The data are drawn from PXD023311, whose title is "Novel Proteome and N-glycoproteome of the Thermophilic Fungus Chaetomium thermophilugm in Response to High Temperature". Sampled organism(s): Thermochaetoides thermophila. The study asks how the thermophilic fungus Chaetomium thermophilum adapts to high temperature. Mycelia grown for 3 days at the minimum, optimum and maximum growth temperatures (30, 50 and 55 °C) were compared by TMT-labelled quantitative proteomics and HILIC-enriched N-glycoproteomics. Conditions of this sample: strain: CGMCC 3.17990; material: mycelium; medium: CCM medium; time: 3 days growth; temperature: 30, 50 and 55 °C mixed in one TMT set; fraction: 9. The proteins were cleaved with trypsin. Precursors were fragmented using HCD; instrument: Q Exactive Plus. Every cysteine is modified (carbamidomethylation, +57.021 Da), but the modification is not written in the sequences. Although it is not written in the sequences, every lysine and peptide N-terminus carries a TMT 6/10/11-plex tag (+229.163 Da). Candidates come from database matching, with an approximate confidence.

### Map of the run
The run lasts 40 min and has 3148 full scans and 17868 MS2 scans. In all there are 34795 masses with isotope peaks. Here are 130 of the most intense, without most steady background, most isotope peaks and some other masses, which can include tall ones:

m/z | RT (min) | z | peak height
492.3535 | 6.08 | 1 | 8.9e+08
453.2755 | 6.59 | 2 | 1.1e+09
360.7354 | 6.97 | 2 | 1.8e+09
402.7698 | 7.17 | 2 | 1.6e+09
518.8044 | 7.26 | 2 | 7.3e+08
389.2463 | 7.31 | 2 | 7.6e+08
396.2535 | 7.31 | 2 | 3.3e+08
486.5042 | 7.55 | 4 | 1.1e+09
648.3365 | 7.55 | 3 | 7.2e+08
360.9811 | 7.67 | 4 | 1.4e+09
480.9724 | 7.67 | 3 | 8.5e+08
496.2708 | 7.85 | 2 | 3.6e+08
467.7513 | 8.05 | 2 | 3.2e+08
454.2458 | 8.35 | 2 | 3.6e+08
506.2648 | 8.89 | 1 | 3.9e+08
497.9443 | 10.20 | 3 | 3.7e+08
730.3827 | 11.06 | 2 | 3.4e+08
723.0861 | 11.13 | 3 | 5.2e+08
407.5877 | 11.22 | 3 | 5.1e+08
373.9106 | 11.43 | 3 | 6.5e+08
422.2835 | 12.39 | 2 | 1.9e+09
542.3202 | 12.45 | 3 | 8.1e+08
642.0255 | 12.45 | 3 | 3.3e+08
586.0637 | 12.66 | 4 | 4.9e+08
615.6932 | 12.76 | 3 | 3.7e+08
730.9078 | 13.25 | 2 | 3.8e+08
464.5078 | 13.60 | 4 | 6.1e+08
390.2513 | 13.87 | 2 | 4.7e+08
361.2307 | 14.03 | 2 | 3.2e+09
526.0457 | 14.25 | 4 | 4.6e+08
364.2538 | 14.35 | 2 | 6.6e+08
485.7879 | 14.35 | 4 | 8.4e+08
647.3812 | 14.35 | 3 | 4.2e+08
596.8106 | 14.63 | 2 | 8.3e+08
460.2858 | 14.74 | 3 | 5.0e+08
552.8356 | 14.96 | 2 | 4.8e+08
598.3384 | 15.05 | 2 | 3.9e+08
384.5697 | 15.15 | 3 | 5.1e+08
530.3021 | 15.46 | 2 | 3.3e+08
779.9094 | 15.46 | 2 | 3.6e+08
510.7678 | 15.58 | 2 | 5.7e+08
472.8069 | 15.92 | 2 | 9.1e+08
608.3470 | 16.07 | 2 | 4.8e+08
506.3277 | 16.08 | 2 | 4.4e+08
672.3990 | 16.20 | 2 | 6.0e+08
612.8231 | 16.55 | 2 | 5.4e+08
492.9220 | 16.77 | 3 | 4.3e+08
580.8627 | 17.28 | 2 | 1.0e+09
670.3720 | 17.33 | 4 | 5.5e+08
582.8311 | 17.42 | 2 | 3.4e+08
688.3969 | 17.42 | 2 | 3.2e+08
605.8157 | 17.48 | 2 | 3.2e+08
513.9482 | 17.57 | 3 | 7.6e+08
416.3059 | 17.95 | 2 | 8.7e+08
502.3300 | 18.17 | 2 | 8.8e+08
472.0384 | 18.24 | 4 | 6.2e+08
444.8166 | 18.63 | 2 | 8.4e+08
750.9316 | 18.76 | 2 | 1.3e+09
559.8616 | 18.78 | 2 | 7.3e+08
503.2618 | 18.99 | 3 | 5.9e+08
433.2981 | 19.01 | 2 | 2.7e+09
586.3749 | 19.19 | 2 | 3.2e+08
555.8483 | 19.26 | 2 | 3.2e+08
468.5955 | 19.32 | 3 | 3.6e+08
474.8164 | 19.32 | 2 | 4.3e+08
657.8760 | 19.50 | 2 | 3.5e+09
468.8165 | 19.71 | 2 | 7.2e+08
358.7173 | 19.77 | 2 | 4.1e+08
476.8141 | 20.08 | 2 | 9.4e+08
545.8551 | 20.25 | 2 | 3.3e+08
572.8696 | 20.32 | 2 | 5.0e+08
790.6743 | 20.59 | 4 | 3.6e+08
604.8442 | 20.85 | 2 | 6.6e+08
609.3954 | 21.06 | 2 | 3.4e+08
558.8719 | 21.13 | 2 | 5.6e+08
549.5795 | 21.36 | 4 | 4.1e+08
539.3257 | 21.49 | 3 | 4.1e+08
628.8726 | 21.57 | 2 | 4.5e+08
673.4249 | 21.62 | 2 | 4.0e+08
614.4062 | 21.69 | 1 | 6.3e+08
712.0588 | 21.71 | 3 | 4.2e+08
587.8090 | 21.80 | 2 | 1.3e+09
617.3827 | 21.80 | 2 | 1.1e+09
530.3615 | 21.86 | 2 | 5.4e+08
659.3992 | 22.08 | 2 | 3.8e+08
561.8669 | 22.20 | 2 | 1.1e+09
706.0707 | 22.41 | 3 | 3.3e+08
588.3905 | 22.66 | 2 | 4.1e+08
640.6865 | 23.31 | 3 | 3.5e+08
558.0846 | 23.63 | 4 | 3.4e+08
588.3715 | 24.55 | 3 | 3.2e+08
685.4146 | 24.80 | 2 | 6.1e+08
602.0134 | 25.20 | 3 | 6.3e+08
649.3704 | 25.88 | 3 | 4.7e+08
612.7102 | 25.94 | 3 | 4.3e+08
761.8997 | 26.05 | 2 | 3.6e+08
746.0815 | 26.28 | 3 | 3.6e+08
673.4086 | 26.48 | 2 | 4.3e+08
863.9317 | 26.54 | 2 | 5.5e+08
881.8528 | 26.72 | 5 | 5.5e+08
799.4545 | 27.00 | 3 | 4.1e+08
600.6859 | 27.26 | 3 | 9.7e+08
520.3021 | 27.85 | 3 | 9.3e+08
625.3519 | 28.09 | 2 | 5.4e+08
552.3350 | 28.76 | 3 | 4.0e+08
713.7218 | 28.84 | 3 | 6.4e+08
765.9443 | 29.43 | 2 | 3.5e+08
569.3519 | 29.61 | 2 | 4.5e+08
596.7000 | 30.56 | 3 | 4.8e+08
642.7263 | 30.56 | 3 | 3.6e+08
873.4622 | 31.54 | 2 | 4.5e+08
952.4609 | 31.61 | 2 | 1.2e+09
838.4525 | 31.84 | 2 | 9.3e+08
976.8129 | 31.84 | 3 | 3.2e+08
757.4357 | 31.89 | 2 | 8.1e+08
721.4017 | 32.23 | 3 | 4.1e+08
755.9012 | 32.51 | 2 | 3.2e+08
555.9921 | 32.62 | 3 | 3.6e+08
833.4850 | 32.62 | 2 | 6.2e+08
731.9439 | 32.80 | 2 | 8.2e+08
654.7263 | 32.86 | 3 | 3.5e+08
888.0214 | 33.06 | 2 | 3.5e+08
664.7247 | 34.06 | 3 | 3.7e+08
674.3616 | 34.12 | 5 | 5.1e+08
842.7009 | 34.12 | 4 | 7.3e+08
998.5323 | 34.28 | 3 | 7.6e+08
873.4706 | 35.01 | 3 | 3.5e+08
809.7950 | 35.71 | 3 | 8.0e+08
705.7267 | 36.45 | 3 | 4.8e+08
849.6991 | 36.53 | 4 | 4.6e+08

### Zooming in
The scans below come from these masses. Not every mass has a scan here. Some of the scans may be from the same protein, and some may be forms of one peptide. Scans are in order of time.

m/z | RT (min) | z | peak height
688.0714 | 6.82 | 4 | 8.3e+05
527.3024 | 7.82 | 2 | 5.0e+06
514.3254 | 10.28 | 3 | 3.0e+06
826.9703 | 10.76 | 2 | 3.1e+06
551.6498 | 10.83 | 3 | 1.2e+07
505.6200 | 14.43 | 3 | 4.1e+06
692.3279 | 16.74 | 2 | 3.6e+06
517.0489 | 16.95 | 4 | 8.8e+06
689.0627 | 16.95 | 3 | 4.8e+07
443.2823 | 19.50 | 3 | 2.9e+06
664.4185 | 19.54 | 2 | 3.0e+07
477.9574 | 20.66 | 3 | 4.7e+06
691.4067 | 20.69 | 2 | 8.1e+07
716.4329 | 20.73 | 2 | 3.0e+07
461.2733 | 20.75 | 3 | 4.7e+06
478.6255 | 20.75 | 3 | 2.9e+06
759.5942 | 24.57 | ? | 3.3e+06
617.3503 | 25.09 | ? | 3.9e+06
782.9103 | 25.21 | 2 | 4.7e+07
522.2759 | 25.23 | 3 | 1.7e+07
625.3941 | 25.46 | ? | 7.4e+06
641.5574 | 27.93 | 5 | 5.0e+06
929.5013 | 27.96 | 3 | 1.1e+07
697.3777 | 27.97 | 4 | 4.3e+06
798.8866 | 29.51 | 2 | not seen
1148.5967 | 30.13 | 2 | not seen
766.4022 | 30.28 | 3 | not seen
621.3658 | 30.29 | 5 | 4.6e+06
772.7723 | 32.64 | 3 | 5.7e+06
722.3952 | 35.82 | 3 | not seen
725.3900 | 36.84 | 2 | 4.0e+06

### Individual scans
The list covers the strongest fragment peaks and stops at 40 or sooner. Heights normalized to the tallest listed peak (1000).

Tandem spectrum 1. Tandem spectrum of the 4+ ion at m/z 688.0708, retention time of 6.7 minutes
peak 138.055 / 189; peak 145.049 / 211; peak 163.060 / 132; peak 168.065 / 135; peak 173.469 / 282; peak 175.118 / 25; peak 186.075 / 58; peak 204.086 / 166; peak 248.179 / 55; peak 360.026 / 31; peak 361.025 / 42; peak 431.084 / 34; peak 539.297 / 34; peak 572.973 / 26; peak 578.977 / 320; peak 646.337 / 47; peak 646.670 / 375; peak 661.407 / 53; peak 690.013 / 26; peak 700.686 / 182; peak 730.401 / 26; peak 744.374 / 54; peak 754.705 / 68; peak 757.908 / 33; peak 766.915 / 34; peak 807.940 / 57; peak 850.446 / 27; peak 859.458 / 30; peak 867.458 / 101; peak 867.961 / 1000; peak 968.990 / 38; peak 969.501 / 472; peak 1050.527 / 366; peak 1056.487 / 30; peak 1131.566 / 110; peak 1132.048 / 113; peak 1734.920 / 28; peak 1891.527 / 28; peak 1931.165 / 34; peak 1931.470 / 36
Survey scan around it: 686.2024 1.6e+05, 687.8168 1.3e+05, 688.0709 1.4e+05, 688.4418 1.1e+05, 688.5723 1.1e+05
Peaks accounted for: no assignments
Top hit: unassigned

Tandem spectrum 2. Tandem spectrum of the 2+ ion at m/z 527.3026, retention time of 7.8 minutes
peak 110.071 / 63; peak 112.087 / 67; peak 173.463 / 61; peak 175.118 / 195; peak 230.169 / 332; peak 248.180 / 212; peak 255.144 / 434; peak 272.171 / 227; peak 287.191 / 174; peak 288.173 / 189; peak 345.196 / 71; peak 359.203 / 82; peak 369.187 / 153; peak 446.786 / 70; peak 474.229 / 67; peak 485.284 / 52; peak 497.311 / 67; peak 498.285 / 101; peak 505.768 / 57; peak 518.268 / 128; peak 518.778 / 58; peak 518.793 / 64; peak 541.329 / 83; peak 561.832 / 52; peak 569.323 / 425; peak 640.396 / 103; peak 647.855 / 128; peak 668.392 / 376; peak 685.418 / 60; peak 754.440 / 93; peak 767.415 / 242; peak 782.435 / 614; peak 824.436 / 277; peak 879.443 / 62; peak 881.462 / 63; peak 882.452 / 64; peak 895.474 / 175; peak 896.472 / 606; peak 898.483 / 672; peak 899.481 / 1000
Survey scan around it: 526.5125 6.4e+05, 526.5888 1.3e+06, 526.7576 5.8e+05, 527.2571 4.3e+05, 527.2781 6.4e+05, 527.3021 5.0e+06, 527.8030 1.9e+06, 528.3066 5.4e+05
Peaks accounted for:
| m/z | ion |
|---|---|
| 112.087 | Imm-R-NH3 |
| 175.118 | y1 |
| 230.169 | intact tag |
| 255.144 | y2-NH3 |
| 272.171 | y2 |
| 287.191 | b1 |
| 369.187 | y3-NH3 |
| 485.284 | y4 |
| 498.285 | b3 |
| 518.793 | precursor-NH3++ |
| 541.329 | a4 |
| 569.323 | b4 |
| 640.396 | a5 |
| 668.392 | b5 |
| 754.440 | a6 |
| 767.415 | y7 |
| 782.435 | b6 |
Top hit: GPNAVNPR [confident]

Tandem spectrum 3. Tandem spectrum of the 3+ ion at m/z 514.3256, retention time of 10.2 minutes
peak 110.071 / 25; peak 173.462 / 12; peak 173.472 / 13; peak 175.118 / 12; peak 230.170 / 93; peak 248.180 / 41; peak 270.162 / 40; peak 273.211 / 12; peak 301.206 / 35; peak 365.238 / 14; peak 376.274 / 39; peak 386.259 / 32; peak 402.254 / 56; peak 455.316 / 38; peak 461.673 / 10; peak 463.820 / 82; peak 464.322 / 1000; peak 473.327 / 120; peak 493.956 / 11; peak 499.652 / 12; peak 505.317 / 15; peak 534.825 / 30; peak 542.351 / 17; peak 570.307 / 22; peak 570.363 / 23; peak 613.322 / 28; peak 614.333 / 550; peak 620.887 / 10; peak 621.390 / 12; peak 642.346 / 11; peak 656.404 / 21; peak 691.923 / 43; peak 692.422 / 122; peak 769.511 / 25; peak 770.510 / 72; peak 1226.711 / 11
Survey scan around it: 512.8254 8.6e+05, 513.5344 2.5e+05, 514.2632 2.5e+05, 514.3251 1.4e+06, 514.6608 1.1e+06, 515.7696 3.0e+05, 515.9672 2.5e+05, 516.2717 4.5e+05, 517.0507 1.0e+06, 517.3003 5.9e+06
Peaks accounted for:
| m/z | ion |
|---|---|
| 230.170 | intact tag |
| 273.211 | a1 |
| 301.206 | b1 |
| 376.274 | y1 |
| 402.254 | b2 |
| 455.316 | y2-H2O |
| 464.322 | y4++ |
| 473.327 | y2 |
| 534.825 | b6++ |
| 570.363 | y6++ |
| 614.333 | b4 |
| 620.887 | y7++ |
| 621.390 | y7++ isotope |
Top hit: ATPDPKPK [confident]

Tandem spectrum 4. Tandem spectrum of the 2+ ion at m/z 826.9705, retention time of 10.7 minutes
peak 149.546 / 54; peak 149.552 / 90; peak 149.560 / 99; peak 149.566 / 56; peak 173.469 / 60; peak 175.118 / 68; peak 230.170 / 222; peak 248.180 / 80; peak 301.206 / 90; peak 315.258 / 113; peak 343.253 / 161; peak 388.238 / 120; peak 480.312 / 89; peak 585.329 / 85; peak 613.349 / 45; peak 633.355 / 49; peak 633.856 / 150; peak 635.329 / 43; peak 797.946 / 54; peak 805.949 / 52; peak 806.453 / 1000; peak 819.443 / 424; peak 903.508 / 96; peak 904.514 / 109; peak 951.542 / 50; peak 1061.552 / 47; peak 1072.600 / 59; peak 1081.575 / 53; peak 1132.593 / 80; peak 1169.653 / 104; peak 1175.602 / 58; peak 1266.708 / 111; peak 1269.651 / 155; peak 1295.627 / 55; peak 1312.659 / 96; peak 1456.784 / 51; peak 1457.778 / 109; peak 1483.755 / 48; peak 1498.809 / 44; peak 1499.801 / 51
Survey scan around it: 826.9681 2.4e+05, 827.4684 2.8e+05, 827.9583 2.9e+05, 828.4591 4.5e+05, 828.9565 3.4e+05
Peaks accounted for:
| m/z | ion |
|---|---|
| 230.170 | intact tag |
| 301.206 | b1 |
| 388.238 | b2 |
| 633.355 | y11++ |
| 806.453 | y6 |
| 903.508 | y7 |
| 904.514 | b8 |
Top hit: ASPPPAPGNASTK [probable]

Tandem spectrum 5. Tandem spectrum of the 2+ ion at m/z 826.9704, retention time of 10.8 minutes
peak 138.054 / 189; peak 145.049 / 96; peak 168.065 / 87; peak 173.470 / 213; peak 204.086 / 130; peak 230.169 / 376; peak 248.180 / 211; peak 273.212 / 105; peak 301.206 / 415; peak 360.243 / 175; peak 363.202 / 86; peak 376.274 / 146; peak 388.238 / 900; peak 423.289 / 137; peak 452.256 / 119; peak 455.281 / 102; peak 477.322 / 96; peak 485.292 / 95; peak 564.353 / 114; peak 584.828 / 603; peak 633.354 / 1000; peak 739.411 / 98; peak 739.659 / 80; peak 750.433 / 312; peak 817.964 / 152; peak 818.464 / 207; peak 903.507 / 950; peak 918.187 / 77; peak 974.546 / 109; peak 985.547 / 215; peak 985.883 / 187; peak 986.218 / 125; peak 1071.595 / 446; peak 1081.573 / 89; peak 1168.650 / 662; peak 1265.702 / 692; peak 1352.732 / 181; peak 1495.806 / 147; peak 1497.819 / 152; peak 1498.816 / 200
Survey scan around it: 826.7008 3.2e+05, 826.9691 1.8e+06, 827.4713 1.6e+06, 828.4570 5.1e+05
The same precursor as scan 4 and at about the same time. Recurring here: scan 4's b1, b2, y7 and y11++.
Peaks accounted for:
| m/z | ion |
|---|---|
| 230.169 | intact tag |
| 273.212 | a1 |
| 301.206 | b1 |
| 360.243 | a2 |
| 363.202 | int. PPPA |
| 376.274 | y1 |
| 388.238 | b2 |
| 452.256 | y7++ |
| 477.322 | y2 |
| 485.292 | b3 |
| 564.353 | y3 |
| 584.828 | y10++ |
| 633.354 | y11++ |
| 750.433 | b6 |
| 817.964 | precursor-H2O++ |
| 818.464 | precursor-NH3++ |
| 903.507 | y7 |
| 974.546 | y8 |
| 1071.595 | y9 |
| 1168.650 | y10 |
| 1265.702 | y11 |
| 1352.732 | y12 |
Top hit: ASPPPAPGNASTK [confident]

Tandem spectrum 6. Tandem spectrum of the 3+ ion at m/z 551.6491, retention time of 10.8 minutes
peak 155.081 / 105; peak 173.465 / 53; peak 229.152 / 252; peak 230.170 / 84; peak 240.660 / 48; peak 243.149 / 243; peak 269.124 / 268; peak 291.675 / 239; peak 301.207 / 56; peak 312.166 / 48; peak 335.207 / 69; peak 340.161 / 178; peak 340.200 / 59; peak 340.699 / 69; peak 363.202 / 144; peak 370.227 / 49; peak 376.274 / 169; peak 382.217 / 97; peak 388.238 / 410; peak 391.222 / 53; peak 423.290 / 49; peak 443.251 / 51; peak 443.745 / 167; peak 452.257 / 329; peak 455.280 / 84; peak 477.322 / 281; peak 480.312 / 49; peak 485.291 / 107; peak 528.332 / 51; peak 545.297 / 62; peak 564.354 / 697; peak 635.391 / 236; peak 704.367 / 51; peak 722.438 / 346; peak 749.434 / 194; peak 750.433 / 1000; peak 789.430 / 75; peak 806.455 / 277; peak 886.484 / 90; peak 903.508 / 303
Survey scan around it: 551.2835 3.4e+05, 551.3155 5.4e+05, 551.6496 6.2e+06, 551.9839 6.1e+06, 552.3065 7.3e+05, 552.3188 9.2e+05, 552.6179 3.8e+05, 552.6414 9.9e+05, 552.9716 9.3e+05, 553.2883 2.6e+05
Same neutral mass as scan 5, at another charge and at about the same time. The peaks in common include scan 5's b2, b3, b6, y1, y2, y3, y7 and y7++.
Peaks accounted for:
| m/z | ion |
|---|---|
| 155.081 | int. PG |
| 230.170 | intact tag |
| 269.124 | int. PGN |
| 301.207 | b1 |
| 340.161 | int. APGN |
| 363.202 | int. PPPA |
| 370.227 | b2-H2O |
| 376.274 | y1 |
| 388.238 | b2 |
| 443.251 | y7-H2O++ |
| 443.745 | y7-NH3++ |
| 452.257 | y7++ |
| 477.322 | y2 |
| 485.291 | b3 |
| 564.354 | y3 |
| 635.391 | y4 |
| 722.438 | a6 |
| 749.434 | y5 |
| 750.433 | b6 |
| 789.430 | y6-NH3 |
| 806.455 | y6 |
| 903.508 | y7 |
Top hit: ASPPPAPGNASTK [confident]

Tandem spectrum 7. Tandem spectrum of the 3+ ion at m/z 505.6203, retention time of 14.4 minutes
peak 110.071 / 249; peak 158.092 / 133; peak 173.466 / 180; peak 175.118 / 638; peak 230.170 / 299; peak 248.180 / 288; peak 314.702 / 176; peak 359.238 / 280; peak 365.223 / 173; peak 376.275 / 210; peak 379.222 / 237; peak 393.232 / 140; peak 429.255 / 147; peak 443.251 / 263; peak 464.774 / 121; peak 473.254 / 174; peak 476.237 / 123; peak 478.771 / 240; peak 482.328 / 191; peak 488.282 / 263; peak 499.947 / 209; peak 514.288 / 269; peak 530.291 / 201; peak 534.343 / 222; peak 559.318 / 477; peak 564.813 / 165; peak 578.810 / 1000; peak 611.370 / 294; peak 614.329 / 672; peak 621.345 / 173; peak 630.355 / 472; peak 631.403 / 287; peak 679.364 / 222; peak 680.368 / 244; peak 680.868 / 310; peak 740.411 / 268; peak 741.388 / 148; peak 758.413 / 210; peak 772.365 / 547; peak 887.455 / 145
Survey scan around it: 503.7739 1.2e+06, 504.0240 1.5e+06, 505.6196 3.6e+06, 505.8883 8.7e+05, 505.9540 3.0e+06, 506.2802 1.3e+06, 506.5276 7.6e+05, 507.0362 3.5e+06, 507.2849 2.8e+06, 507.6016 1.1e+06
Peaks accounted for:
| m/z | ion |
|---|---|
| 158.092 | y1-NH3 |
| 175.118 | y1 |
| 230.170 | intact tag |
| 314.702 | b3++ |
| 359.238 | y3 |
| 379.222 | b4++ |
| 443.251 | b5++ |
| 478.771 | b6++ |
| 482.328 | b2-NH3 |
| 488.282 | y4 |
| 499.947 | precursor-NH3+++ |
| 514.288 | b7++ |
| 559.318 | y5 |
| 578.810 | b8++ |
| 611.370 | b3-NH3 |
| 614.329 | b9++ |
| 630.355 | y6 |
| 740.411 | b4-NH3 |
| 741.388 | y7-NH3 |
| 758.413 | y7 |
| 887.455 | y8 |
Top hit: RIEEQAAEAIR [confident]

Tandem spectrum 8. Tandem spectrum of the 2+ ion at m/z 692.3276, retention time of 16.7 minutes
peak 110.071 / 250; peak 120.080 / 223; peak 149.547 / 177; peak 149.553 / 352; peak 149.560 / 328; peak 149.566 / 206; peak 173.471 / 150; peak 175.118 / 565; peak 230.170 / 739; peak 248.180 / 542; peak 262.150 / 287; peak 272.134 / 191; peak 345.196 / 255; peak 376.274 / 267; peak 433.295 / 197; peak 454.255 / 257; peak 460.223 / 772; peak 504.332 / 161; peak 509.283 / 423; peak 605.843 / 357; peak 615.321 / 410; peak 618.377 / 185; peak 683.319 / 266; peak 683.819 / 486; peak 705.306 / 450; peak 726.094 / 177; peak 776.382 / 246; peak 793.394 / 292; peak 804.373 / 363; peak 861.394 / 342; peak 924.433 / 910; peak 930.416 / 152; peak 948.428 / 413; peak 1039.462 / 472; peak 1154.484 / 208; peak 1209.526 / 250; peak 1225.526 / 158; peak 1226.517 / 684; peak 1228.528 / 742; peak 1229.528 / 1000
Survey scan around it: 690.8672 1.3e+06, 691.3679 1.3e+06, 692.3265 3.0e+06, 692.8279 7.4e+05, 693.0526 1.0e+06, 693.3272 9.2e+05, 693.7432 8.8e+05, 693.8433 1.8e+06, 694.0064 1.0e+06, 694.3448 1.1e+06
Peaks accounted for:
| m/z | ion |
|---|---|
| 120.080 | Imm-F |
| 175.118 | y1 |
| 230.170 | intact tag |
| 272.134 | y2-NH3 |
| 345.196 | b1 |
| 460.223 | b2 |
| 683.319 | precursor-H2O++ |
| 683.819 | precursor-NH3++ |
| 705.306 | b5 |
| 776.382 | a6 |
| 793.394 | y8 |
| 804.373 | b6 |
| 861.394 | b7 |
| 924.433 | y9 |
| 930.416 | b8-H2O |
| 948.428 | b8 |
| 1039.462 | y10 |
| 1209.526 | b10 |
Top hit: DDMGGVGSFNR [confident]

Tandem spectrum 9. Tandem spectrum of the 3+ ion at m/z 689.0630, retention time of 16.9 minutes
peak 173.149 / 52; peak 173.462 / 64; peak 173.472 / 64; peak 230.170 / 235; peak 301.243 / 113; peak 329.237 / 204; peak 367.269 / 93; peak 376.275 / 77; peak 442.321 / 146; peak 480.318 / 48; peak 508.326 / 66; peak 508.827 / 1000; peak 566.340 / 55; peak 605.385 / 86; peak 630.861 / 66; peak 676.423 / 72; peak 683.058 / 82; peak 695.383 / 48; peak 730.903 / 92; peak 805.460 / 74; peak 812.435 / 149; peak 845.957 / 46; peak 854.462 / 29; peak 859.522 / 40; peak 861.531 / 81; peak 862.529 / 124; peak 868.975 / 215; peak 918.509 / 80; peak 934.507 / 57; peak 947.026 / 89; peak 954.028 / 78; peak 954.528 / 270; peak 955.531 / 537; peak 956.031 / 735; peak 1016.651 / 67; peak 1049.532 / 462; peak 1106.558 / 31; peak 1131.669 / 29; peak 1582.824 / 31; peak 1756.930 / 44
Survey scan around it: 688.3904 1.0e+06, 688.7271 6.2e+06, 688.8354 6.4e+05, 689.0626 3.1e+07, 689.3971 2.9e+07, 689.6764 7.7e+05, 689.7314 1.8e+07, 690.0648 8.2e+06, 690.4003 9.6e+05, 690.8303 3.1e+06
Peaks accounted for:
| m/z | ion |
|---|---|
| 230.170 | intact tag |
| 301.243 | a1 |
| 329.237 | b1 |
| 367.269 | y2++ |
| 376.275 | y1 |
| 442.321 | b2 |
| 480.318 | y4++ |
| 508.827 | y5++ |
| 566.340 | y6++ |
| 605.385 | b3 |
| 630.861 | y7++ |
| 676.423 | b4 |
| 683.058 | precursor-H2O+++ |
| 695.383 | y8++ |
| 730.903 | y9++ |
| 805.460 | b5 |
| 812.435 | y10++ |
| 868.975 | y11++ |
| 934.507 | b6 |
| 1016.651 | y5 |
| 1049.532 | b7 |
| 1106.558 | b8 |
| 1131.669 | y6 |
Top hit: VIYAEEDGPEKK [confident]

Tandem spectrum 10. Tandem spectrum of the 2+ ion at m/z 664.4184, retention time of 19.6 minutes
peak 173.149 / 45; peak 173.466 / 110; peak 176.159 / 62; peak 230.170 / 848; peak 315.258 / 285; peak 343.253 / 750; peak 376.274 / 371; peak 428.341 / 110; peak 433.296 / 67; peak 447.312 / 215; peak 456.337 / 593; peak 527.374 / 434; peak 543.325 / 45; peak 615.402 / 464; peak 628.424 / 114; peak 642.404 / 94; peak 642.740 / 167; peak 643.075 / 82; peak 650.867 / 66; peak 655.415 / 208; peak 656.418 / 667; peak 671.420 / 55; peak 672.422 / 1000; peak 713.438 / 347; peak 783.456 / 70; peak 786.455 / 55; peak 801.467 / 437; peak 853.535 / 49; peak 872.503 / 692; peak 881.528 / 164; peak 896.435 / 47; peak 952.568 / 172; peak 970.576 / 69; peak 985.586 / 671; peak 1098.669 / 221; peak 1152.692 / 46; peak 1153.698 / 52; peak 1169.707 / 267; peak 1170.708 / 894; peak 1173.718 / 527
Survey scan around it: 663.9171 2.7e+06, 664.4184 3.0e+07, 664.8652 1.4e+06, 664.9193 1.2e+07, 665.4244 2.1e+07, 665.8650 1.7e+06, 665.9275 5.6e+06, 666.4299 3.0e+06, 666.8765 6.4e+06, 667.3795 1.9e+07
Peaks accounted for:
| m/z | ion |
|---|---|
| 230.170 | intact tag |
| 315.258 | a1 |
| 343.253 | b1 |
| 376.274 | y1 |
| 428.341 | a2 |
| 447.312 | y2 |
| 456.337 | b2 |
| 527.374 | b3 |
| 615.402 | y4 |
| 628.424 | a4 |
| 655.415 | precursor-H2O++ |
| 656.418 | b4 |
| 672.422 | y5 |
| 713.438 | b5 |
| 783.456 | y6-H2O |
| 801.467 | y6 |
| 853.535 | a7 |
| 872.503 | y7 |
| 881.528 | b7 |
| 952.568 | b8 |
| 985.586 | y8 |
Top hit: LLAEGPAAK [confident]

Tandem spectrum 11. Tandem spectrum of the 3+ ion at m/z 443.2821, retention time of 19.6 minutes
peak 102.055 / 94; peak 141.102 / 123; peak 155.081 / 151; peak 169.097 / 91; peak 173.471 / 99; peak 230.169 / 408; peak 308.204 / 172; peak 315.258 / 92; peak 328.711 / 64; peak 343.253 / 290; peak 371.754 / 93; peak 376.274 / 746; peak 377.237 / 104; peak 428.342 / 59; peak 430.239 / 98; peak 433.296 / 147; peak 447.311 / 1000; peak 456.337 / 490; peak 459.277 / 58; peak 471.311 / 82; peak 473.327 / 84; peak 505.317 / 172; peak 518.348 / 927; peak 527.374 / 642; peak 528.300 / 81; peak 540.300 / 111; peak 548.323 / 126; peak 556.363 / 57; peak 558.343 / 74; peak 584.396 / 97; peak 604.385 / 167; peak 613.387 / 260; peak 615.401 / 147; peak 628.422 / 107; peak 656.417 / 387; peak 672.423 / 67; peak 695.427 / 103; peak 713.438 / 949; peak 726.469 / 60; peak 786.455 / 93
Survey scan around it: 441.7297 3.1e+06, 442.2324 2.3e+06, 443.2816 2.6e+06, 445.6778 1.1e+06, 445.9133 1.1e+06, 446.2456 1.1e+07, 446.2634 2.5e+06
Same neutral mass as scan 10, in a different charge state and at about the same time. The peaks in common include that scan's b2, b3, b4, b5, y1, y2, y4 and y5.
Peaks accounted for:
| m/z | ion |
|---|---|
| 102.055 | Imm-E |
| 141.102 | int. PA-CO |
| 155.081 | int. GP |
| 169.097 | int. PA |
| 230.169 | intact tag |
| 308.204 | y4++ |
| 315.258 | a1 |
| 343.253 | b1 |
| 376.274 | y1 |
| 428.342 | a2 |
| 447.311 | y2 |
| 456.337 | b2 |
| 518.348 | y3 |
| 527.374 | b3 |
| 615.401 | y4 |
| 628.422 | a4 |
| 656.417 | b4 |
| 672.423 | y5 |
| 695.427 | b5-H2O |
| 713.438 | b5 |
Top hit: LLAEGPAAK [confident]

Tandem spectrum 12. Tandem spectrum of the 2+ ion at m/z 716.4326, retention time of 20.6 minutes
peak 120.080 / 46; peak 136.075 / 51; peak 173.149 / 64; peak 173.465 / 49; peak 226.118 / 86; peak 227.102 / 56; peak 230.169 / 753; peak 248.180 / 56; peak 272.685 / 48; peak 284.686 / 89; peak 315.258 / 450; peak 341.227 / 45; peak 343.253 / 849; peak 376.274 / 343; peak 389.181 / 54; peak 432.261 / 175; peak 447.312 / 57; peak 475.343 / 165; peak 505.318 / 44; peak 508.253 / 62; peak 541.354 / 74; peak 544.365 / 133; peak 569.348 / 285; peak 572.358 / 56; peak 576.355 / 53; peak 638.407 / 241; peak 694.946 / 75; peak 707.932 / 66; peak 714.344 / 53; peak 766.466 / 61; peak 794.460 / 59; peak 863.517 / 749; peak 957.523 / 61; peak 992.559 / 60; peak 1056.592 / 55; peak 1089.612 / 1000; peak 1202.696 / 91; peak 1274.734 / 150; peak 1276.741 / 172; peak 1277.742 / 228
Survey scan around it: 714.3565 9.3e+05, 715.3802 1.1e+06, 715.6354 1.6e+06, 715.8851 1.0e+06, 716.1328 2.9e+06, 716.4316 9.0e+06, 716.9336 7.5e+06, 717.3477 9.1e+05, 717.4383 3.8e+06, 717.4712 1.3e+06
Peaks accounted for:
| m/z | ion |
|---|---|
| 136.075 | Imm-Y |
| 226.118 | int. PQ |
| 227.102 | int. PE |
| 230.169 | intact tag |
| 315.258 | a1 |
| 343.253 | b1 |
| 376.274 | y1 |
| 389.181 | int. PQY |
| 432.261 | y5++ |
| 475.343 | y2 |
| 541.354 | a3 |
| 569.348 | b3 |
| 638.407 | y3 |
| 714.344 | int. PEPQYV |
| 766.466 | y4 |
| 794.460 | b5 |
| 863.517 | y5 |
| 957.523 | b6 |
| 992.559 | y6 |
| 1056.592 | b7 |
| 1089.612 | y7 |
Top hit: LPEPQYVK [confident]

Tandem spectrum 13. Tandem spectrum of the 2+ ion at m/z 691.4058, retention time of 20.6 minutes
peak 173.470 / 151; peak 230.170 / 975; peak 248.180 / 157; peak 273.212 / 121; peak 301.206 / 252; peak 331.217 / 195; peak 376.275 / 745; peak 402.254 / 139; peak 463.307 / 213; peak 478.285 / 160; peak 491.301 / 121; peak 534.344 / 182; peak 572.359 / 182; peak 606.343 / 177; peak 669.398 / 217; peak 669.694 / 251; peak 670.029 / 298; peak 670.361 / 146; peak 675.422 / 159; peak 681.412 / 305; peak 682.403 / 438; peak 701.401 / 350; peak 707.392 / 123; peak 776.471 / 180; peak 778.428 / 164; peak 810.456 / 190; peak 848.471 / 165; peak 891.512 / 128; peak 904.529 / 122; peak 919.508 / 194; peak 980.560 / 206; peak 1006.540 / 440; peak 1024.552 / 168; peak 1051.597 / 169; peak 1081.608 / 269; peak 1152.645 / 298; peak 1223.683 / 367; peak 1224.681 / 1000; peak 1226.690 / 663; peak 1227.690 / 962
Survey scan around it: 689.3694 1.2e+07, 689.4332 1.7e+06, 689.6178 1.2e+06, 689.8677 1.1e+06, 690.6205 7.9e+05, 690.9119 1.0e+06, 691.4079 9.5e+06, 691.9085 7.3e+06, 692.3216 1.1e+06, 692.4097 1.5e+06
Peaks accounted for:
| m/z | ion |
|---|---|
| 230.170 | intact tag |
| 273.212 | a1 |
| 301.206 | b1 |
| 376.275 | y1 |
| 402.254 | b2 |
| 463.307 | y2 |
| 534.344 | y3 |
| 572.359 | b4 |
| 681.412 | y4 |
| 682.403 | precursor-H2O++ |
| 701.401 | b5 |
| 810.456 | y5 |
| 848.471 | b6 |
| 891.512 | a7 |
| 919.508 | b7 |
| 980.560 | y7 |
| 1006.540 | b8 |
| 1081.608 | y8 |
Top hit: ATGLEFASK [confident]

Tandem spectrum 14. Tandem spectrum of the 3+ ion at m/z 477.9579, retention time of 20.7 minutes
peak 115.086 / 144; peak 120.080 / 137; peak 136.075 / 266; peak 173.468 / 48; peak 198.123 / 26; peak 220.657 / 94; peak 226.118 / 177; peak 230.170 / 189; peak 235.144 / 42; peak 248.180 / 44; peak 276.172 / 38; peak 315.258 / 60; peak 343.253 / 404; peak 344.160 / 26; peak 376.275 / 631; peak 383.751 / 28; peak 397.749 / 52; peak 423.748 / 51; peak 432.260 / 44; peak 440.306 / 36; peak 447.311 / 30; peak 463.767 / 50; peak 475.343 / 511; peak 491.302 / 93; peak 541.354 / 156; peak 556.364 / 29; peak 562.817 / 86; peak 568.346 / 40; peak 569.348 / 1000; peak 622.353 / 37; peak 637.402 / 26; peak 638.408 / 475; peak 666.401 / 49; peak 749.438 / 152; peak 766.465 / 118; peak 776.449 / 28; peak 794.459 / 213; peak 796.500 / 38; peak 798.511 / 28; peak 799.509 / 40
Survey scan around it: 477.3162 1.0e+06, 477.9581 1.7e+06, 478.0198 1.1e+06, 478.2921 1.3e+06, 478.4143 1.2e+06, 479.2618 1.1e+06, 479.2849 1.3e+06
The same neutral mass as scan 12, at another charge and at about the same time. Shared peaks include scan 12's b1, b3, b5, y1, y2, y3, y4 and y5++.
Peaks accounted for:
| m/z | ion |
|---|---|
| 136.075 | Imm-Y |
| 198.123 | int. PQ-CO |
| 226.118 | int. PQ |
| 230.170 | intact tag |
| 315.258 | a1 |
| 343.253 | b1 |
| 376.275 | y1 |
| 423.748 | y5-NH3++ |
| 432.260 | y5++ |
| 440.306 | b2 |
| 475.343 | y2 |
| 541.354 | a3 |
| 569.348 | b3 |
| 638.408 | y3 |
| 666.401 | b4 |
| 749.438 | y4-NH3 |
| 766.465 | y4 |
| 776.449 | b5-H2O |
| 794.459 | b5 |
Top hit: LPEPQYVK [confident]

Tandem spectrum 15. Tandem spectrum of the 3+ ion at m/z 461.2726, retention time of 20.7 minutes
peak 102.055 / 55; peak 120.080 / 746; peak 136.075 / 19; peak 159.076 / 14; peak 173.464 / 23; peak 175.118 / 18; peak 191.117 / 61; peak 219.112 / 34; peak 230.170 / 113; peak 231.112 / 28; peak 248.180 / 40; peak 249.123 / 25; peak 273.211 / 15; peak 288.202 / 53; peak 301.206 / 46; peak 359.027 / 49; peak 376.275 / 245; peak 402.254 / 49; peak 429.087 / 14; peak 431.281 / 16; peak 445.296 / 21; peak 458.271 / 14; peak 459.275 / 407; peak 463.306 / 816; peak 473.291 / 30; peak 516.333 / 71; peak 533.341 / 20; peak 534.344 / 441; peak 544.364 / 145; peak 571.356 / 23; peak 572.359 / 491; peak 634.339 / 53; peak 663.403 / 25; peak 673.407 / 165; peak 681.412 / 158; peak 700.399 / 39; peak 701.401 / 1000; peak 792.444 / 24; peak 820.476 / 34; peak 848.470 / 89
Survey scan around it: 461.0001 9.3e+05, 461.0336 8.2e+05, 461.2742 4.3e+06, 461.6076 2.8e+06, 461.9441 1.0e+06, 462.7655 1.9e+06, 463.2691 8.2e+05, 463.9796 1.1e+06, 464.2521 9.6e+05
Same neutral mass as scan 13, in a different charge state and at about the same time. Recurring here: scan 13's b2, b4, b5, b6, y1, y2, y3 and y4.
Peaks accounted for:
| m/z | ion |
|---|---|
| 102.055 | Imm-E |
| 120.080 | Imm-F |
| 159.076 | int. TG |
| 191.117 | int. FA-CO |
| 219.112 | int. FA |
| 230.170 | intact tag |
| 273.211 | a1 |
| 301.206 | b1 |
| 376.275 | y1 |
| 402.254 | b2 |
| 431.281 | a3 |
| 445.296 | y2-H2O |
| 459.275 | b3 |
| 463.306 | y2 |
| 516.333 | y3-H2O |
| 534.344 | y3 |
| 544.364 | a4 |
| 572.359 | b4 |
| 663.403 | y4-H2O |
| 673.407 | a5 |
| 681.412 | y4 |
| 701.401 | b5 |
| 792.444 | y5-H2O |
| 820.476 | a6 |
| 848.470 | b6 |
Top hit: ATGLEFASK [confident]

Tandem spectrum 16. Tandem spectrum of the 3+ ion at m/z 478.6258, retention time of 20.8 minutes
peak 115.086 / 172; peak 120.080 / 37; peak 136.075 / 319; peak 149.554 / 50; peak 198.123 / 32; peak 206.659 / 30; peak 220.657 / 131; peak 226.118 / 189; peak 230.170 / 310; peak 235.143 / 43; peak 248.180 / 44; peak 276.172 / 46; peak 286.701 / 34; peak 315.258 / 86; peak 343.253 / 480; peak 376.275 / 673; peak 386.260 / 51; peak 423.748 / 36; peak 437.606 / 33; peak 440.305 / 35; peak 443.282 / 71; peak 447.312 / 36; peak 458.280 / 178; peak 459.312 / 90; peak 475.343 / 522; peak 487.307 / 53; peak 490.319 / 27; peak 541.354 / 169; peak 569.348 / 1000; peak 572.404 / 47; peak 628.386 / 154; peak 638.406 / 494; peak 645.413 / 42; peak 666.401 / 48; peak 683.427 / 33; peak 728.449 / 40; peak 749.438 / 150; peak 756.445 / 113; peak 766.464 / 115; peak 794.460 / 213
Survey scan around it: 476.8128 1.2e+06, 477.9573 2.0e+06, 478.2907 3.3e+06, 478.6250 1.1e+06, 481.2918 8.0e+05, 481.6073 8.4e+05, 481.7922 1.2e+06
Peaks accounted for:
| m/z | ion |
|---|---|
| 136.075 | Imm-Y |
| 198.123 | int. PQ-CO |
| 226.118 | int. PQ |
| 230.170 | intact tag |
| 315.258 | a1 |
| 343.253 | b1 |
| 376.275 | y1 |
| 423.748 | y5-NH3++ |
| 440.305 | b2 |
| 475.343 | y2 |
| 541.354 | a3 |
| 569.348 | b3 |
| 638.406 | y3 |
| 666.401 | b4 |
| 749.438 | y4-NH3 |
| 766.464 | y4 |
| 794.460 | b5 |
Top hit: LPEPQYVK isolated at M+2 [confident]

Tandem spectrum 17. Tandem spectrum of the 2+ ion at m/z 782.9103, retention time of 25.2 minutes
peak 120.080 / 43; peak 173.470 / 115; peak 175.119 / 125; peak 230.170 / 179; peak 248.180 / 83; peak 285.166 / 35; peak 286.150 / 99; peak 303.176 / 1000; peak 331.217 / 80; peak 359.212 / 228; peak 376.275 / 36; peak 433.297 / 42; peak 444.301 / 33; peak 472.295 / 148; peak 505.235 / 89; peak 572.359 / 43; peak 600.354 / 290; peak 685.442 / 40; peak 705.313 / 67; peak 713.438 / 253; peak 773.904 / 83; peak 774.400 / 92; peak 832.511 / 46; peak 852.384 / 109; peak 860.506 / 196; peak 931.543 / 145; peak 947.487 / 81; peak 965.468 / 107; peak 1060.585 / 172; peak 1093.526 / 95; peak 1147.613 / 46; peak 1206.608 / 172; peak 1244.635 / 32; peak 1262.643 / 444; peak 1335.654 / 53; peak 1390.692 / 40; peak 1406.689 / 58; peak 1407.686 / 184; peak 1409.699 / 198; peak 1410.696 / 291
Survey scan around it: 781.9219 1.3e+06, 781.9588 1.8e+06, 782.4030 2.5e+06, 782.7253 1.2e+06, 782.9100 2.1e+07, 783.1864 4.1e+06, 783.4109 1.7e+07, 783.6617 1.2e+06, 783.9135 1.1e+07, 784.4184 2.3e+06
Peaks accounted for:
| m/z | ion |
|---|---|
| 120.080 | Imm-F |
| 175.119 | y1 |
| 230.170 | intact tag |
| 285.166 | y2-H2O |
| 286.150 | y2-NH3 |
| 303.176 | y2 |
| 331.217 | a1 |
| 359.212 | b1 |
| 444.301 | a2 |
| 472.295 | b2 |
| 505.235 | y4 |
| 572.359 | a3 |
| 600.354 | b3 |
| 685.442 | a4 |
| 705.313 | y6 |
| 713.438 | b4 |
| 773.904 | precursor-H2O++ |
| 774.400 | precursor-NH3++ |
| 832.511 | a5 |
| 852.384 | y7 |
| 860.506 | b5 |
| 931.543 | b6 |
| 965.468 | y8 |
| 1060.585 | b7 |
| 1093.526 | y9 |
| 1147.613 | b8 |
| 1206.608 | y10 |
| 1244.635 | b9-H2O |
| 1262.643 | b9 |
| 1390.692 | b10 |
Top hit: ELQLFAESDQR [confident]

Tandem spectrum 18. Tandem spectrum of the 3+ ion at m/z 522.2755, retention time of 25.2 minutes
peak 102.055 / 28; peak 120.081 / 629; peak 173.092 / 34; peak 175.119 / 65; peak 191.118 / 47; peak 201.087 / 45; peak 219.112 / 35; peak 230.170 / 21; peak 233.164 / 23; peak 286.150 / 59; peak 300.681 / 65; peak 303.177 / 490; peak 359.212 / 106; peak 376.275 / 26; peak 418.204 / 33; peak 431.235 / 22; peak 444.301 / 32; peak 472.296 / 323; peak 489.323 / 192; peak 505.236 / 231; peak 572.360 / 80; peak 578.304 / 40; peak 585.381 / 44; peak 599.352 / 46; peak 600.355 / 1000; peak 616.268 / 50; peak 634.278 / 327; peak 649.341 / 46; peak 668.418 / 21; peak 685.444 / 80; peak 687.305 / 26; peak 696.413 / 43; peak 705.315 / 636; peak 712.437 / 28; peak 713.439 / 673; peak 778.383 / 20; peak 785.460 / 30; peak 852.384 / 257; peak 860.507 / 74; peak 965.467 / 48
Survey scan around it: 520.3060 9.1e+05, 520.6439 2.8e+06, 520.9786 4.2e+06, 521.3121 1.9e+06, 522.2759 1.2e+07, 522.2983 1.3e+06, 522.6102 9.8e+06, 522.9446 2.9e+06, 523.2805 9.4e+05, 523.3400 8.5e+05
The same neutral mass as scan 17, at another charge and at about the same time. Shared peaks include scan 17's b4, b5, y1, y2, y4, y6, y7 and y8.
Peaks accounted for:
| m/z | ion |
|---|---|
| 102.055 | Imm-E |
| 120.081 | Imm-F |
| 173.092 | int. AE-CO |
| 175.119 | y1 |
| 191.118 | int. FA-CO |
| 201.087 | int. AE |
| 219.112 | int. FA |
| 230.170 | intact tag |
| 286.150 | y2-NH3 |
| 303.177 | y2 |
| 359.212 | b1 |
| 418.204 | y3 |
| 444.301 | a2 |
| 472.296 | b2 |
| 505.236 | y4 |
| 572.360 | a3 |
| 600.355 | b3 |
| 616.268 | y5-H2O |
| 634.278 | y5 |
| 685.444 | a4 |
| 687.305 | y6-H2O |
| 696.413 | b4-NH3 |
| 705.315 | y6 |
| 713.439 | b4 |
| 852.384 | y7 |
| 860.507 | b5 |
| 965.467 | y8 |
Top hit: ELQLFAESDQR [confident]

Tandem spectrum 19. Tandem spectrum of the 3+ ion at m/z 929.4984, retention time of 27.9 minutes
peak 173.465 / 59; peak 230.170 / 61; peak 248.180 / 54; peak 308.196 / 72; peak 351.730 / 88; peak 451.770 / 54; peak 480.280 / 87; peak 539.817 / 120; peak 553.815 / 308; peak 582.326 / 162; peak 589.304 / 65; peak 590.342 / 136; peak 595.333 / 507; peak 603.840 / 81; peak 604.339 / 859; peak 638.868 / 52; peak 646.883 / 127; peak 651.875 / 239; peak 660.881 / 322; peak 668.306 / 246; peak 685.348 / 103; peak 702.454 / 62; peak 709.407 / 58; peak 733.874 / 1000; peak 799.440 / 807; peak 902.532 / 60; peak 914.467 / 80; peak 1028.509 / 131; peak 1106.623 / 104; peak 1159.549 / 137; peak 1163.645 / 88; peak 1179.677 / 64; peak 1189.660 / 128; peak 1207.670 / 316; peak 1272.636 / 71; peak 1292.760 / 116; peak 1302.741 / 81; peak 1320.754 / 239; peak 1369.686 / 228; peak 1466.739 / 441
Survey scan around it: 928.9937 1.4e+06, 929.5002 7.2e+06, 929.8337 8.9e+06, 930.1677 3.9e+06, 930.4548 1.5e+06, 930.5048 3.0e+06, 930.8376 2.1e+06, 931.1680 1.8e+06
Peaks accounted for:
| m/z | ion |
|---|---|
| 230.170 | intact tag |
| 308.196 | int. IPP |
| 351.730 | b2++ |
| 451.770 | b4++ |
| 480.280 | b5++ |
| 553.815 | b6++ |
| 589.304 | y5 |
| 595.333 | b7-H2O++ |
| 604.339 | b7++ |
| 651.875 | b8-H2O++ |
| 660.881 | b8++ |
| 668.306 | int. PPLMND |
| 685.348 | y12++ |
| 702.454 | b2 |
| 709.407 | b9++ |
| 733.874 | y13++ |
| 799.440 | y7 |
| 902.532 | b4 |
| 914.467 | y8 |
| 1028.509 | y9 |
| 1106.623 | b6 |
| 1159.549 | y10 |
| 1179.677 | a7 |
| 1189.660 | b7-H2O |
| 1207.670 | b7 |
| 1272.636 | y11 |
| 1292.760 | a8 |
| 1302.741 | b8-H2O |
| 1320.754 | b8 |
| 1369.686 | y12 |
| 1466.739 | y13 |
Top hit: KDAEGFTIPPLMNDPISQAQR [confident]

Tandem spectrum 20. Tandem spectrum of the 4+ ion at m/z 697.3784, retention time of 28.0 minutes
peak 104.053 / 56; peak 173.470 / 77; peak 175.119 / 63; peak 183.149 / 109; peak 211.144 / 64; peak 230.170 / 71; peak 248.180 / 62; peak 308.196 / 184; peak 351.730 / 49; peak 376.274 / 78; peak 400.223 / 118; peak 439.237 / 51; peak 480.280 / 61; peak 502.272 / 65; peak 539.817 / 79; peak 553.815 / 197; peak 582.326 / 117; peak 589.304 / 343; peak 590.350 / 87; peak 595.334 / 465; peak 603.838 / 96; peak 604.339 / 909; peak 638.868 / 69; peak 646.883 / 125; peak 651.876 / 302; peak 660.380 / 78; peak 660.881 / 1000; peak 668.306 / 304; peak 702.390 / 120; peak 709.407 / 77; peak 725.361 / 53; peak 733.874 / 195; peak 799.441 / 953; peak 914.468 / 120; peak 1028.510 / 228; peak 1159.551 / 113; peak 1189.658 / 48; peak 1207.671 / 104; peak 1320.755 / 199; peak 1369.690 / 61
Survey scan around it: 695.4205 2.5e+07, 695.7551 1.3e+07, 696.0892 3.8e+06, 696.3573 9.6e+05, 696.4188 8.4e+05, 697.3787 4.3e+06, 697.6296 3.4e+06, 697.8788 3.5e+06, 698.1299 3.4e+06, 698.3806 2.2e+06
The same neutral mass as scan 19, in a different charge state and at about the same time. The peaks in common include that scan's b9++, y5, y7, y8, y9, y10, y12 and y13++.
Peaks accounted for:
| m/z | ion |
|---|---|
| 104.053 | Imm-M |
| 175.119 | y1 |
| 183.149 | int. IP-CO |
| 211.144 | int. IP |
| 230.170 | intact tag |
| 308.196 | int. IPP |
| 351.730 | b2++ |
| 400.223 | y7++ |
| 439.237 | int. PPLM |
| 480.280 | b5++ |
| 502.272 | y4 |
| 553.815 | b6++ |
| 589.304 | y5 |
| 595.334 | b7-H2O++ |
| 604.339 | b7++ |
| 651.876 | b8-H2O++ |
| 660.881 | b8++ |
| 668.306 | int. PPLMND |
| 702.390 | y6 |
| 709.407 | b9++ |
| 725.361 | y13-NH3++ |
| 733.874 | y13++ |
| 799.441 | y7 |
| 914.468 | y8 |
| 1028.510 | y9 |
| 1159.551 | y10 |
| 1189.658 | b7-H2O |
| 1207.671 | b7 |
| 1320.755 | b8 |
| 1369.690 | y12 |
Top hit: KDAEGFTIPPLMNDPISQAQR [confident]

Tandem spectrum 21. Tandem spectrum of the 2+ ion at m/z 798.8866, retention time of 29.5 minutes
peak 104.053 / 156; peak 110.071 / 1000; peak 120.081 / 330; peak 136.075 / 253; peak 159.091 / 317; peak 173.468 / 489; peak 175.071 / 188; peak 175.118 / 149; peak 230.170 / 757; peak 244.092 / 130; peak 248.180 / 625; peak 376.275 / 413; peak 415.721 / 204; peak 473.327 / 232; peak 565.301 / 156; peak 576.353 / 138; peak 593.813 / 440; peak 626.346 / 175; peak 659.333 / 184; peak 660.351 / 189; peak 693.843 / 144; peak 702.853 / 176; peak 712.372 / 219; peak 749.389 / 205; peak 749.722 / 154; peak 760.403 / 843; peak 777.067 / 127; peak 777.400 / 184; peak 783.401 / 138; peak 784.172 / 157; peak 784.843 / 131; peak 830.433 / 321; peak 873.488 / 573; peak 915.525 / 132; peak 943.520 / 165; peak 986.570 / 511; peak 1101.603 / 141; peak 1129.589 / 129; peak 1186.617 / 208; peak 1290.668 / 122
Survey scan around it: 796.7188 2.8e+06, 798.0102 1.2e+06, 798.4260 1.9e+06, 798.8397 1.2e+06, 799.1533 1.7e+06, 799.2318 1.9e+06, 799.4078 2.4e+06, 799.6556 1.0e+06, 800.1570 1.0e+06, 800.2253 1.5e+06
Peaks accounted for:
| m/z | ion |
|---|---|
| 104.053 | Imm-M |
| 159.091 | Imm-W |
| 175.071 | y2-H2O |
| 230.170 | intact tag |
| 565.301 | b6++ |
| 593.813 | b7++ |
| 659.333 | b8++ |
| 693.843 | b9-H2O++ |
| 702.853 | b9++ |
| 830.433 | b4 |
| 915.525 | a5 |
| 943.520 | b5 |
| 1101.603 | a6 |
| 1129.589 | b6 |
| 1186.617 | b7 |
Top hit: RWEEIWGMSSS [likely]

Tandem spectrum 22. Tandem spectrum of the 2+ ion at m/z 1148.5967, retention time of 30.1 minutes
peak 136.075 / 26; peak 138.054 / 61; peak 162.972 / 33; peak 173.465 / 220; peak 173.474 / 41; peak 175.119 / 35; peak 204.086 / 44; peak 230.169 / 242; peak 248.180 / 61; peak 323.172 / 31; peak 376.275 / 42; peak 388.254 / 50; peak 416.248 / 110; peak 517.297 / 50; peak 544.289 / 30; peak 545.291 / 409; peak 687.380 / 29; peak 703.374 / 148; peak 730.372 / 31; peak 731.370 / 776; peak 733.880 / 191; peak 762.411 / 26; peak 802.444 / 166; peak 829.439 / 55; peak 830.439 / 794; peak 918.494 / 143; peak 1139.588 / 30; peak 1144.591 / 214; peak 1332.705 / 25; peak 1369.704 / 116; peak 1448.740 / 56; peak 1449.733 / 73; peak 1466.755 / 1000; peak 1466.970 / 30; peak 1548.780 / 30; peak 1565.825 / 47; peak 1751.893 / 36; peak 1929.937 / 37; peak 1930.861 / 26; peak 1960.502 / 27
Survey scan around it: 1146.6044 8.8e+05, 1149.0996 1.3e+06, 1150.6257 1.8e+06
Peaks accounted for:
| m/z | ion |
|---|---|
| 175.119 | y1 |
| 230.169 | intact tag |
| 323.172 | int. PPQ |
| 388.254 | a1 |
| 416.248 | b1 |
| 517.297 | a2 |
| 545.291 | b2 |
| 687.380 | y7-H2O |
| 703.374 | a3 |
| 731.370 | b3 |
| 733.880 | y15++ |
| 762.411 | y8 |
| 802.444 | a4 |
| 830.439 | b4 |
| 918.494 | y10 |
| 1139.588 | precursor-H2O++ |
| 1144.591 | y12 |
| 1369.704 | y14 |
| 1448.740 | y15-H2O |
| 1449.733 | y15-NH3 |
| 1466.755 | y15 |
| 1565.825 | y16 |
| 1751.893 | y17 |
Top hit: WEWVPPQPEGVGSGISVSR [confident]

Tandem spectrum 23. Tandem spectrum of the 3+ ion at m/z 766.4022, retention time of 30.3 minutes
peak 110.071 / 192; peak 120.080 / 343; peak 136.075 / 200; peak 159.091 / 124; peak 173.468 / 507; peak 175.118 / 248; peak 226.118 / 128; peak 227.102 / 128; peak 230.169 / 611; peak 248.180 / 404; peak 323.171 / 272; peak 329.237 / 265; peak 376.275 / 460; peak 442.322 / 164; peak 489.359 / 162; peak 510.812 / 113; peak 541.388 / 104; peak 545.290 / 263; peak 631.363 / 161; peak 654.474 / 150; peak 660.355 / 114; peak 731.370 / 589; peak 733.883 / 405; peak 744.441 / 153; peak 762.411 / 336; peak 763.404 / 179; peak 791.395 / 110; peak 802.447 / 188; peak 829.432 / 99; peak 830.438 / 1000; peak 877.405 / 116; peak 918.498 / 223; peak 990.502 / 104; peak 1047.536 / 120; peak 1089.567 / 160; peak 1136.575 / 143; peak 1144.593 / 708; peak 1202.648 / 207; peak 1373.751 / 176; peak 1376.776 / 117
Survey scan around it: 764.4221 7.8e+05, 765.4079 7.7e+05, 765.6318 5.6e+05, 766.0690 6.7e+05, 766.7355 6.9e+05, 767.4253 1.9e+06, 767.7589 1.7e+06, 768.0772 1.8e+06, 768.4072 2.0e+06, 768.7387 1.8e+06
Peaks accounted for:
| m/z | ion |
|---|---|
| 159.091 | Imm-W |
| 175.118 | y1 |
| 230.169 | intact tag |
| 323.171 | int. PPQ |
| 545.290 | b2 |
| 731.370 | b3 |
| 733.883 | y15++ |
| 762.411 | y8 |
| 802.447 | a4 |
| 830.438 | b4 |
| 918.498 | y10 |
| 1047.536 | y11 |
| 1144.593 | y12 |
Top hit: WEWVPPQPEGVGSGISVSR isolated at M+1 [probable]

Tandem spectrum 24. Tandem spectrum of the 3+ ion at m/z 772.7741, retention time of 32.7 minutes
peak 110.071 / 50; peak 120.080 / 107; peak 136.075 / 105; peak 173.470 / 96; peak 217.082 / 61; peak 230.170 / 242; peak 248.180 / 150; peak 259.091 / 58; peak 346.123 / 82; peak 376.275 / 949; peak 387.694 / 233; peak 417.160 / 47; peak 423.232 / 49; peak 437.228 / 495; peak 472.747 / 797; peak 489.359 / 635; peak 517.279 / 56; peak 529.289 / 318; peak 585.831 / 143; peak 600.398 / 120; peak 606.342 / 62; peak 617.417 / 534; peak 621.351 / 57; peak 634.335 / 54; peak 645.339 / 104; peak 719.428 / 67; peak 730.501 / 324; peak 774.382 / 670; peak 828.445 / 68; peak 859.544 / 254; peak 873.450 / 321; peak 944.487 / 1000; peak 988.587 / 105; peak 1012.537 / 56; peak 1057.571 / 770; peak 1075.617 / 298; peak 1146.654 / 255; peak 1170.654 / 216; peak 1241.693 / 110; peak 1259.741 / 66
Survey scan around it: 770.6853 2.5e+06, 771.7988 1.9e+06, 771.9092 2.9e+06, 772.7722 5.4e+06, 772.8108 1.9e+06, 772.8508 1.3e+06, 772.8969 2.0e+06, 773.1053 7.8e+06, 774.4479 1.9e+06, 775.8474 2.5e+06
Peaks accounted for:
| m/z | ion |
|---|---|
| 217.082 | int. SE |
| 230.170 | intact tag |
| 259.091 | int. EE |
| 346.123 | int. SEE |
| 376.275 | y1 |
| 417.160 | int. ASEE |
| 489.359 | y2 |
| 517.279 | b3 |
| 617.417 | y3 |
| 645.339 | b4 |
| 730.501 | y4 |
| 774.382 | b5 |
| 859.544 | y5 |
| 873.450 | b6 |
| 944.487 | b7 |
| 988.587 | y6 |
| 1057.571 | b8 |
| 1075.617 | y7 |
| 1146.654 | y8 |
| 1170.654 | b9 |
| 1241.693 | b10 |
| 1259.741 | y9 |
Top hit: ASEQEVALIASEELQIK [confident]

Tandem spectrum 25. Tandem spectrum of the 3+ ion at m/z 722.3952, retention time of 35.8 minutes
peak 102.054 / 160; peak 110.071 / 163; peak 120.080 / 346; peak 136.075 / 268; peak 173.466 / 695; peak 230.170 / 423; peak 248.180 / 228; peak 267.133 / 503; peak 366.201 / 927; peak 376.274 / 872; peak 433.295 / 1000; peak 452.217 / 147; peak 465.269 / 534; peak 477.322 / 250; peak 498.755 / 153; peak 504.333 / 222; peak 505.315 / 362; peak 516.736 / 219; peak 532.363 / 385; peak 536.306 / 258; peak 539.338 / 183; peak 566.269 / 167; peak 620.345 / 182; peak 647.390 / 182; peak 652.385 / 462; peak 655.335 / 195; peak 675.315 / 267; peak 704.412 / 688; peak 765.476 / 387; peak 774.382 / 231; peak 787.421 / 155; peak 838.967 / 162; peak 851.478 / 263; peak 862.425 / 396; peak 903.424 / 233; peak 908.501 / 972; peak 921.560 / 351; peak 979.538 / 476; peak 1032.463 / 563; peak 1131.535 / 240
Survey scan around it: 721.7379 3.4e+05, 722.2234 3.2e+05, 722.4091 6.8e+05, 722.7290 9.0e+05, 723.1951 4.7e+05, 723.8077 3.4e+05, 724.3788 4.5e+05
Peaks accounted for:
| m/z | ion |
|---|---|
| 102.054 | Imm-E |
| 120.080 | Imm-F |
| 230.170 | intact tag |
| 376.274 | y1 |
| 505.315 | y2 |
| 652.385 | y3 |
| 675.315 | b5 |
| 765.476 | y4 |
| 774.382 | b6 |
| 903.424 | b7 |
| 921.560 | y6 |
| 1032.463 | b8 |
| 1131.535 | b9 |
Top hit: GESGDVEEVLGVIFEK [confident]

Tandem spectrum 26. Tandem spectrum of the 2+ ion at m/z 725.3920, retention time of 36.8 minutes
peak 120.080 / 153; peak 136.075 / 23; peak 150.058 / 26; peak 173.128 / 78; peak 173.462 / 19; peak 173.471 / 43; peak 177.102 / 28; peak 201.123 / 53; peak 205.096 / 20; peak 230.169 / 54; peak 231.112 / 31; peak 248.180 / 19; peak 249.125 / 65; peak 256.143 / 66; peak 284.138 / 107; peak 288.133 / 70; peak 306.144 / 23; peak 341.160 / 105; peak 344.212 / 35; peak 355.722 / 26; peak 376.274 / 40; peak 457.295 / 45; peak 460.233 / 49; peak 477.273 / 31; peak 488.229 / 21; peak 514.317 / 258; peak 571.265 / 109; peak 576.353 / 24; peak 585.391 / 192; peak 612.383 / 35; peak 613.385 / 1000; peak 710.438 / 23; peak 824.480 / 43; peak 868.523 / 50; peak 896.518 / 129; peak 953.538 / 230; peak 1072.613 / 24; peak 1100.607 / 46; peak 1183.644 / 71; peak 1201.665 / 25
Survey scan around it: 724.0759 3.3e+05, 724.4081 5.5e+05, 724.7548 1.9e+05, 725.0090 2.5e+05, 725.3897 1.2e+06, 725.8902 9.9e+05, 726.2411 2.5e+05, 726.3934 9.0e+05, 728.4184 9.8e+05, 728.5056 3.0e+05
Peaks accounted for:
| m/z | ion |
|---|---|
| 120.080 | Imm-F |
| 150.058 | y1 |
| 173.128 | int. TV-CO |
| 177.102 | int. GF-CO |
| 201.123 | int. TV |
| 205.096 | int. GF |
| 230.169 | intact tag |
| 249.125 | y2 |
| 256.143 | int. PW-CO |
| 284.138 | int. PW |
| 288.133 | int. GFT-H2O |
| 306.144 | int. GFT |
| 341.160 | int. PWG |
| 344.212 | b1 |
| 457.295 | b2 |
| 488.229 | int. PWGF |
| 514.317 | b3 |
| 585.391 | a4 |
| 613.385 | b4 |
| 710.438 | b5 |
| 868.523 | a6 |
| 896.518 | b6 |
| 953.538 | b7 |
| 1072.613 | a8 |
| 1100.607 | b8 |
| 1183.644 | b9-H2O |
Top hit: NLGVPWGFTVM [confident]

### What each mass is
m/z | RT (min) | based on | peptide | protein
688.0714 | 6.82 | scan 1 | unknown | -
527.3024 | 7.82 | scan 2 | GPNAVNPR | Pre-mRNA-splicing factor CWC2 (G0S7S7)
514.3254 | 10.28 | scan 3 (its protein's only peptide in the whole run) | ATPDPKPK | B30.2/SPRY domain-containing protein (G0S8A7) (rests on one peptide)
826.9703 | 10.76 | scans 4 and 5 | ASPPPAPGNASTK | Dolichyl-phosphate-mannose--protein mannosyltransferase (G0S0X1)
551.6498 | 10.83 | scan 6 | ASPPPAPGNASTK | Dolichyl-phosphate-mannose--protein mannosyltransferase (G0S0X1)
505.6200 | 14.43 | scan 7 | RIEEQAAEAIR | Pre-mRNA-splicing factor CWC2 (G0S7S7)
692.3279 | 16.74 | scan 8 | DDMGGVGSFNR | Pre-mRNA-splicing factor CWC2 (G0S7S7)
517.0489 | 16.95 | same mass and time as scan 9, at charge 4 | VIYAEEDGPEKK | Endonuclease (G0SHB9)
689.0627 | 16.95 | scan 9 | VIYAEEDGPEKK | Endonuclease (G0SHB9)
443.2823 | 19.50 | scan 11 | LLAEGPAAK | Putative suppressor of profilin protein (G0S7K3)
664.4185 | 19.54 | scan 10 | LLAEGPAAK | Putative suppressor of profilin protein (G0S7K3)
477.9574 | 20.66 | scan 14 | LPEPQYVK | Dolichyl-phosphate-mannose--protein mannosyltransferase (G0S0X1)
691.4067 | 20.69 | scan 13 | ATGLEFASK | Endonuclease (G0SHB9)
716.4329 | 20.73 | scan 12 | LPEPQYVK | Dolichyl-phosphate-mannose--protein mannosyltransferase (G0S0X1)
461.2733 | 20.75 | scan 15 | ATGLEFASK | Endonuclease (G0SHB9)
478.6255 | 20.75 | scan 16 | LPEPQYVK isolated at M+2 | Dolichyl-phosphate-mannose--protein mannosyltransferase (G0S0X1)
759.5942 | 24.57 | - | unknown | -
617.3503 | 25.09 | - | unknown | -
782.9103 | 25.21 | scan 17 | ELQLFAESDQR | Uncharacterized protein (G0S2U7)
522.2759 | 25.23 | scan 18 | ELQLFAESDQR | Uncharacterized protein (G0S2U7)
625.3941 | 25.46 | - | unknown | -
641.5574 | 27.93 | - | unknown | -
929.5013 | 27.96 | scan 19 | KDAEGFTIPPLMNDPISQAQR | Putative suppressor of profilin protein (G0S7K3)
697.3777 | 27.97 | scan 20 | KDAEGFTIPPLMNDPISQAQR | Putative suppressor of profilin protein (G0S7K3)
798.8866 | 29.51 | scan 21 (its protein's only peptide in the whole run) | RWEEIWGMSSS (uncertain) | Putative ABC transporter protein (G0S4B1), if the peptide is right (rests on one peptide)
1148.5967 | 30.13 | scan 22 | WEWVPPQPEGVGSGISVSR | Putative suppressor of profilin protein (G0S7K3)
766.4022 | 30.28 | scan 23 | WEWVPPQPEGVGSGISVSR isolated at M+1 | Putative suppressor of profilin protein (G0S7K3)
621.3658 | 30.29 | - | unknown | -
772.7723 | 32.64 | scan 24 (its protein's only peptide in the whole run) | ASEQEVALIASEELQIK | Uncharacterized protein (G0S4Z0) (rests on one peptide)
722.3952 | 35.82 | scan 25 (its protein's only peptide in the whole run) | GESGDVEEVLGVIFEK | Mitochondrial GTPase mss1-like protein (G0SFD7) (rests on one peptide)
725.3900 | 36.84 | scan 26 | NLGVPWGFTVM | Uncharacterized protein (G0S2U7)

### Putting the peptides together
- Scans 2, 7 and 8: 3 peptides of Pre-mRNA-splicing factor CWC2 (CTHT_0028670, G0S7S7, Chaetomium thermophilum). These scans cover residues 164-174, 264-274 and 318-325 of its 408 residues.
- Scans 4, 5, 6, 12, 14 and 16: 2 peptides of Dolichyl-phosphate-mannose--protein mannosyltransferase (CTHT_0011540, G0S0X1, Chaetomium thermophilum). These scans cover residues 13-25 and 411-418 of its 959 residues.
- Scans 9, 13 and 15: 2 peptides of Endonuclease (CTHT_0069470, G0SHB9, Chaetomium thermophilum). These scans cover residues 266-277 and 309-317 of its 350 residues.
- Scans 10, 11, 19, 20, 22 and 23: 3 peptides of Putative suppressor of profilin protein (CTHT_0036620, G0S7K3, Chaetomium thermophilum). These scans cover residues 423-443 and 794-821 of its 867 residues.
- Scans 17, 18 and 26: 2 peptides of Uncharacterized protein (CTHT_0018540, G0S2U7, Chaetomium thermophilum). These scans cover residues 133-143 and 194-204 of its 207 residues.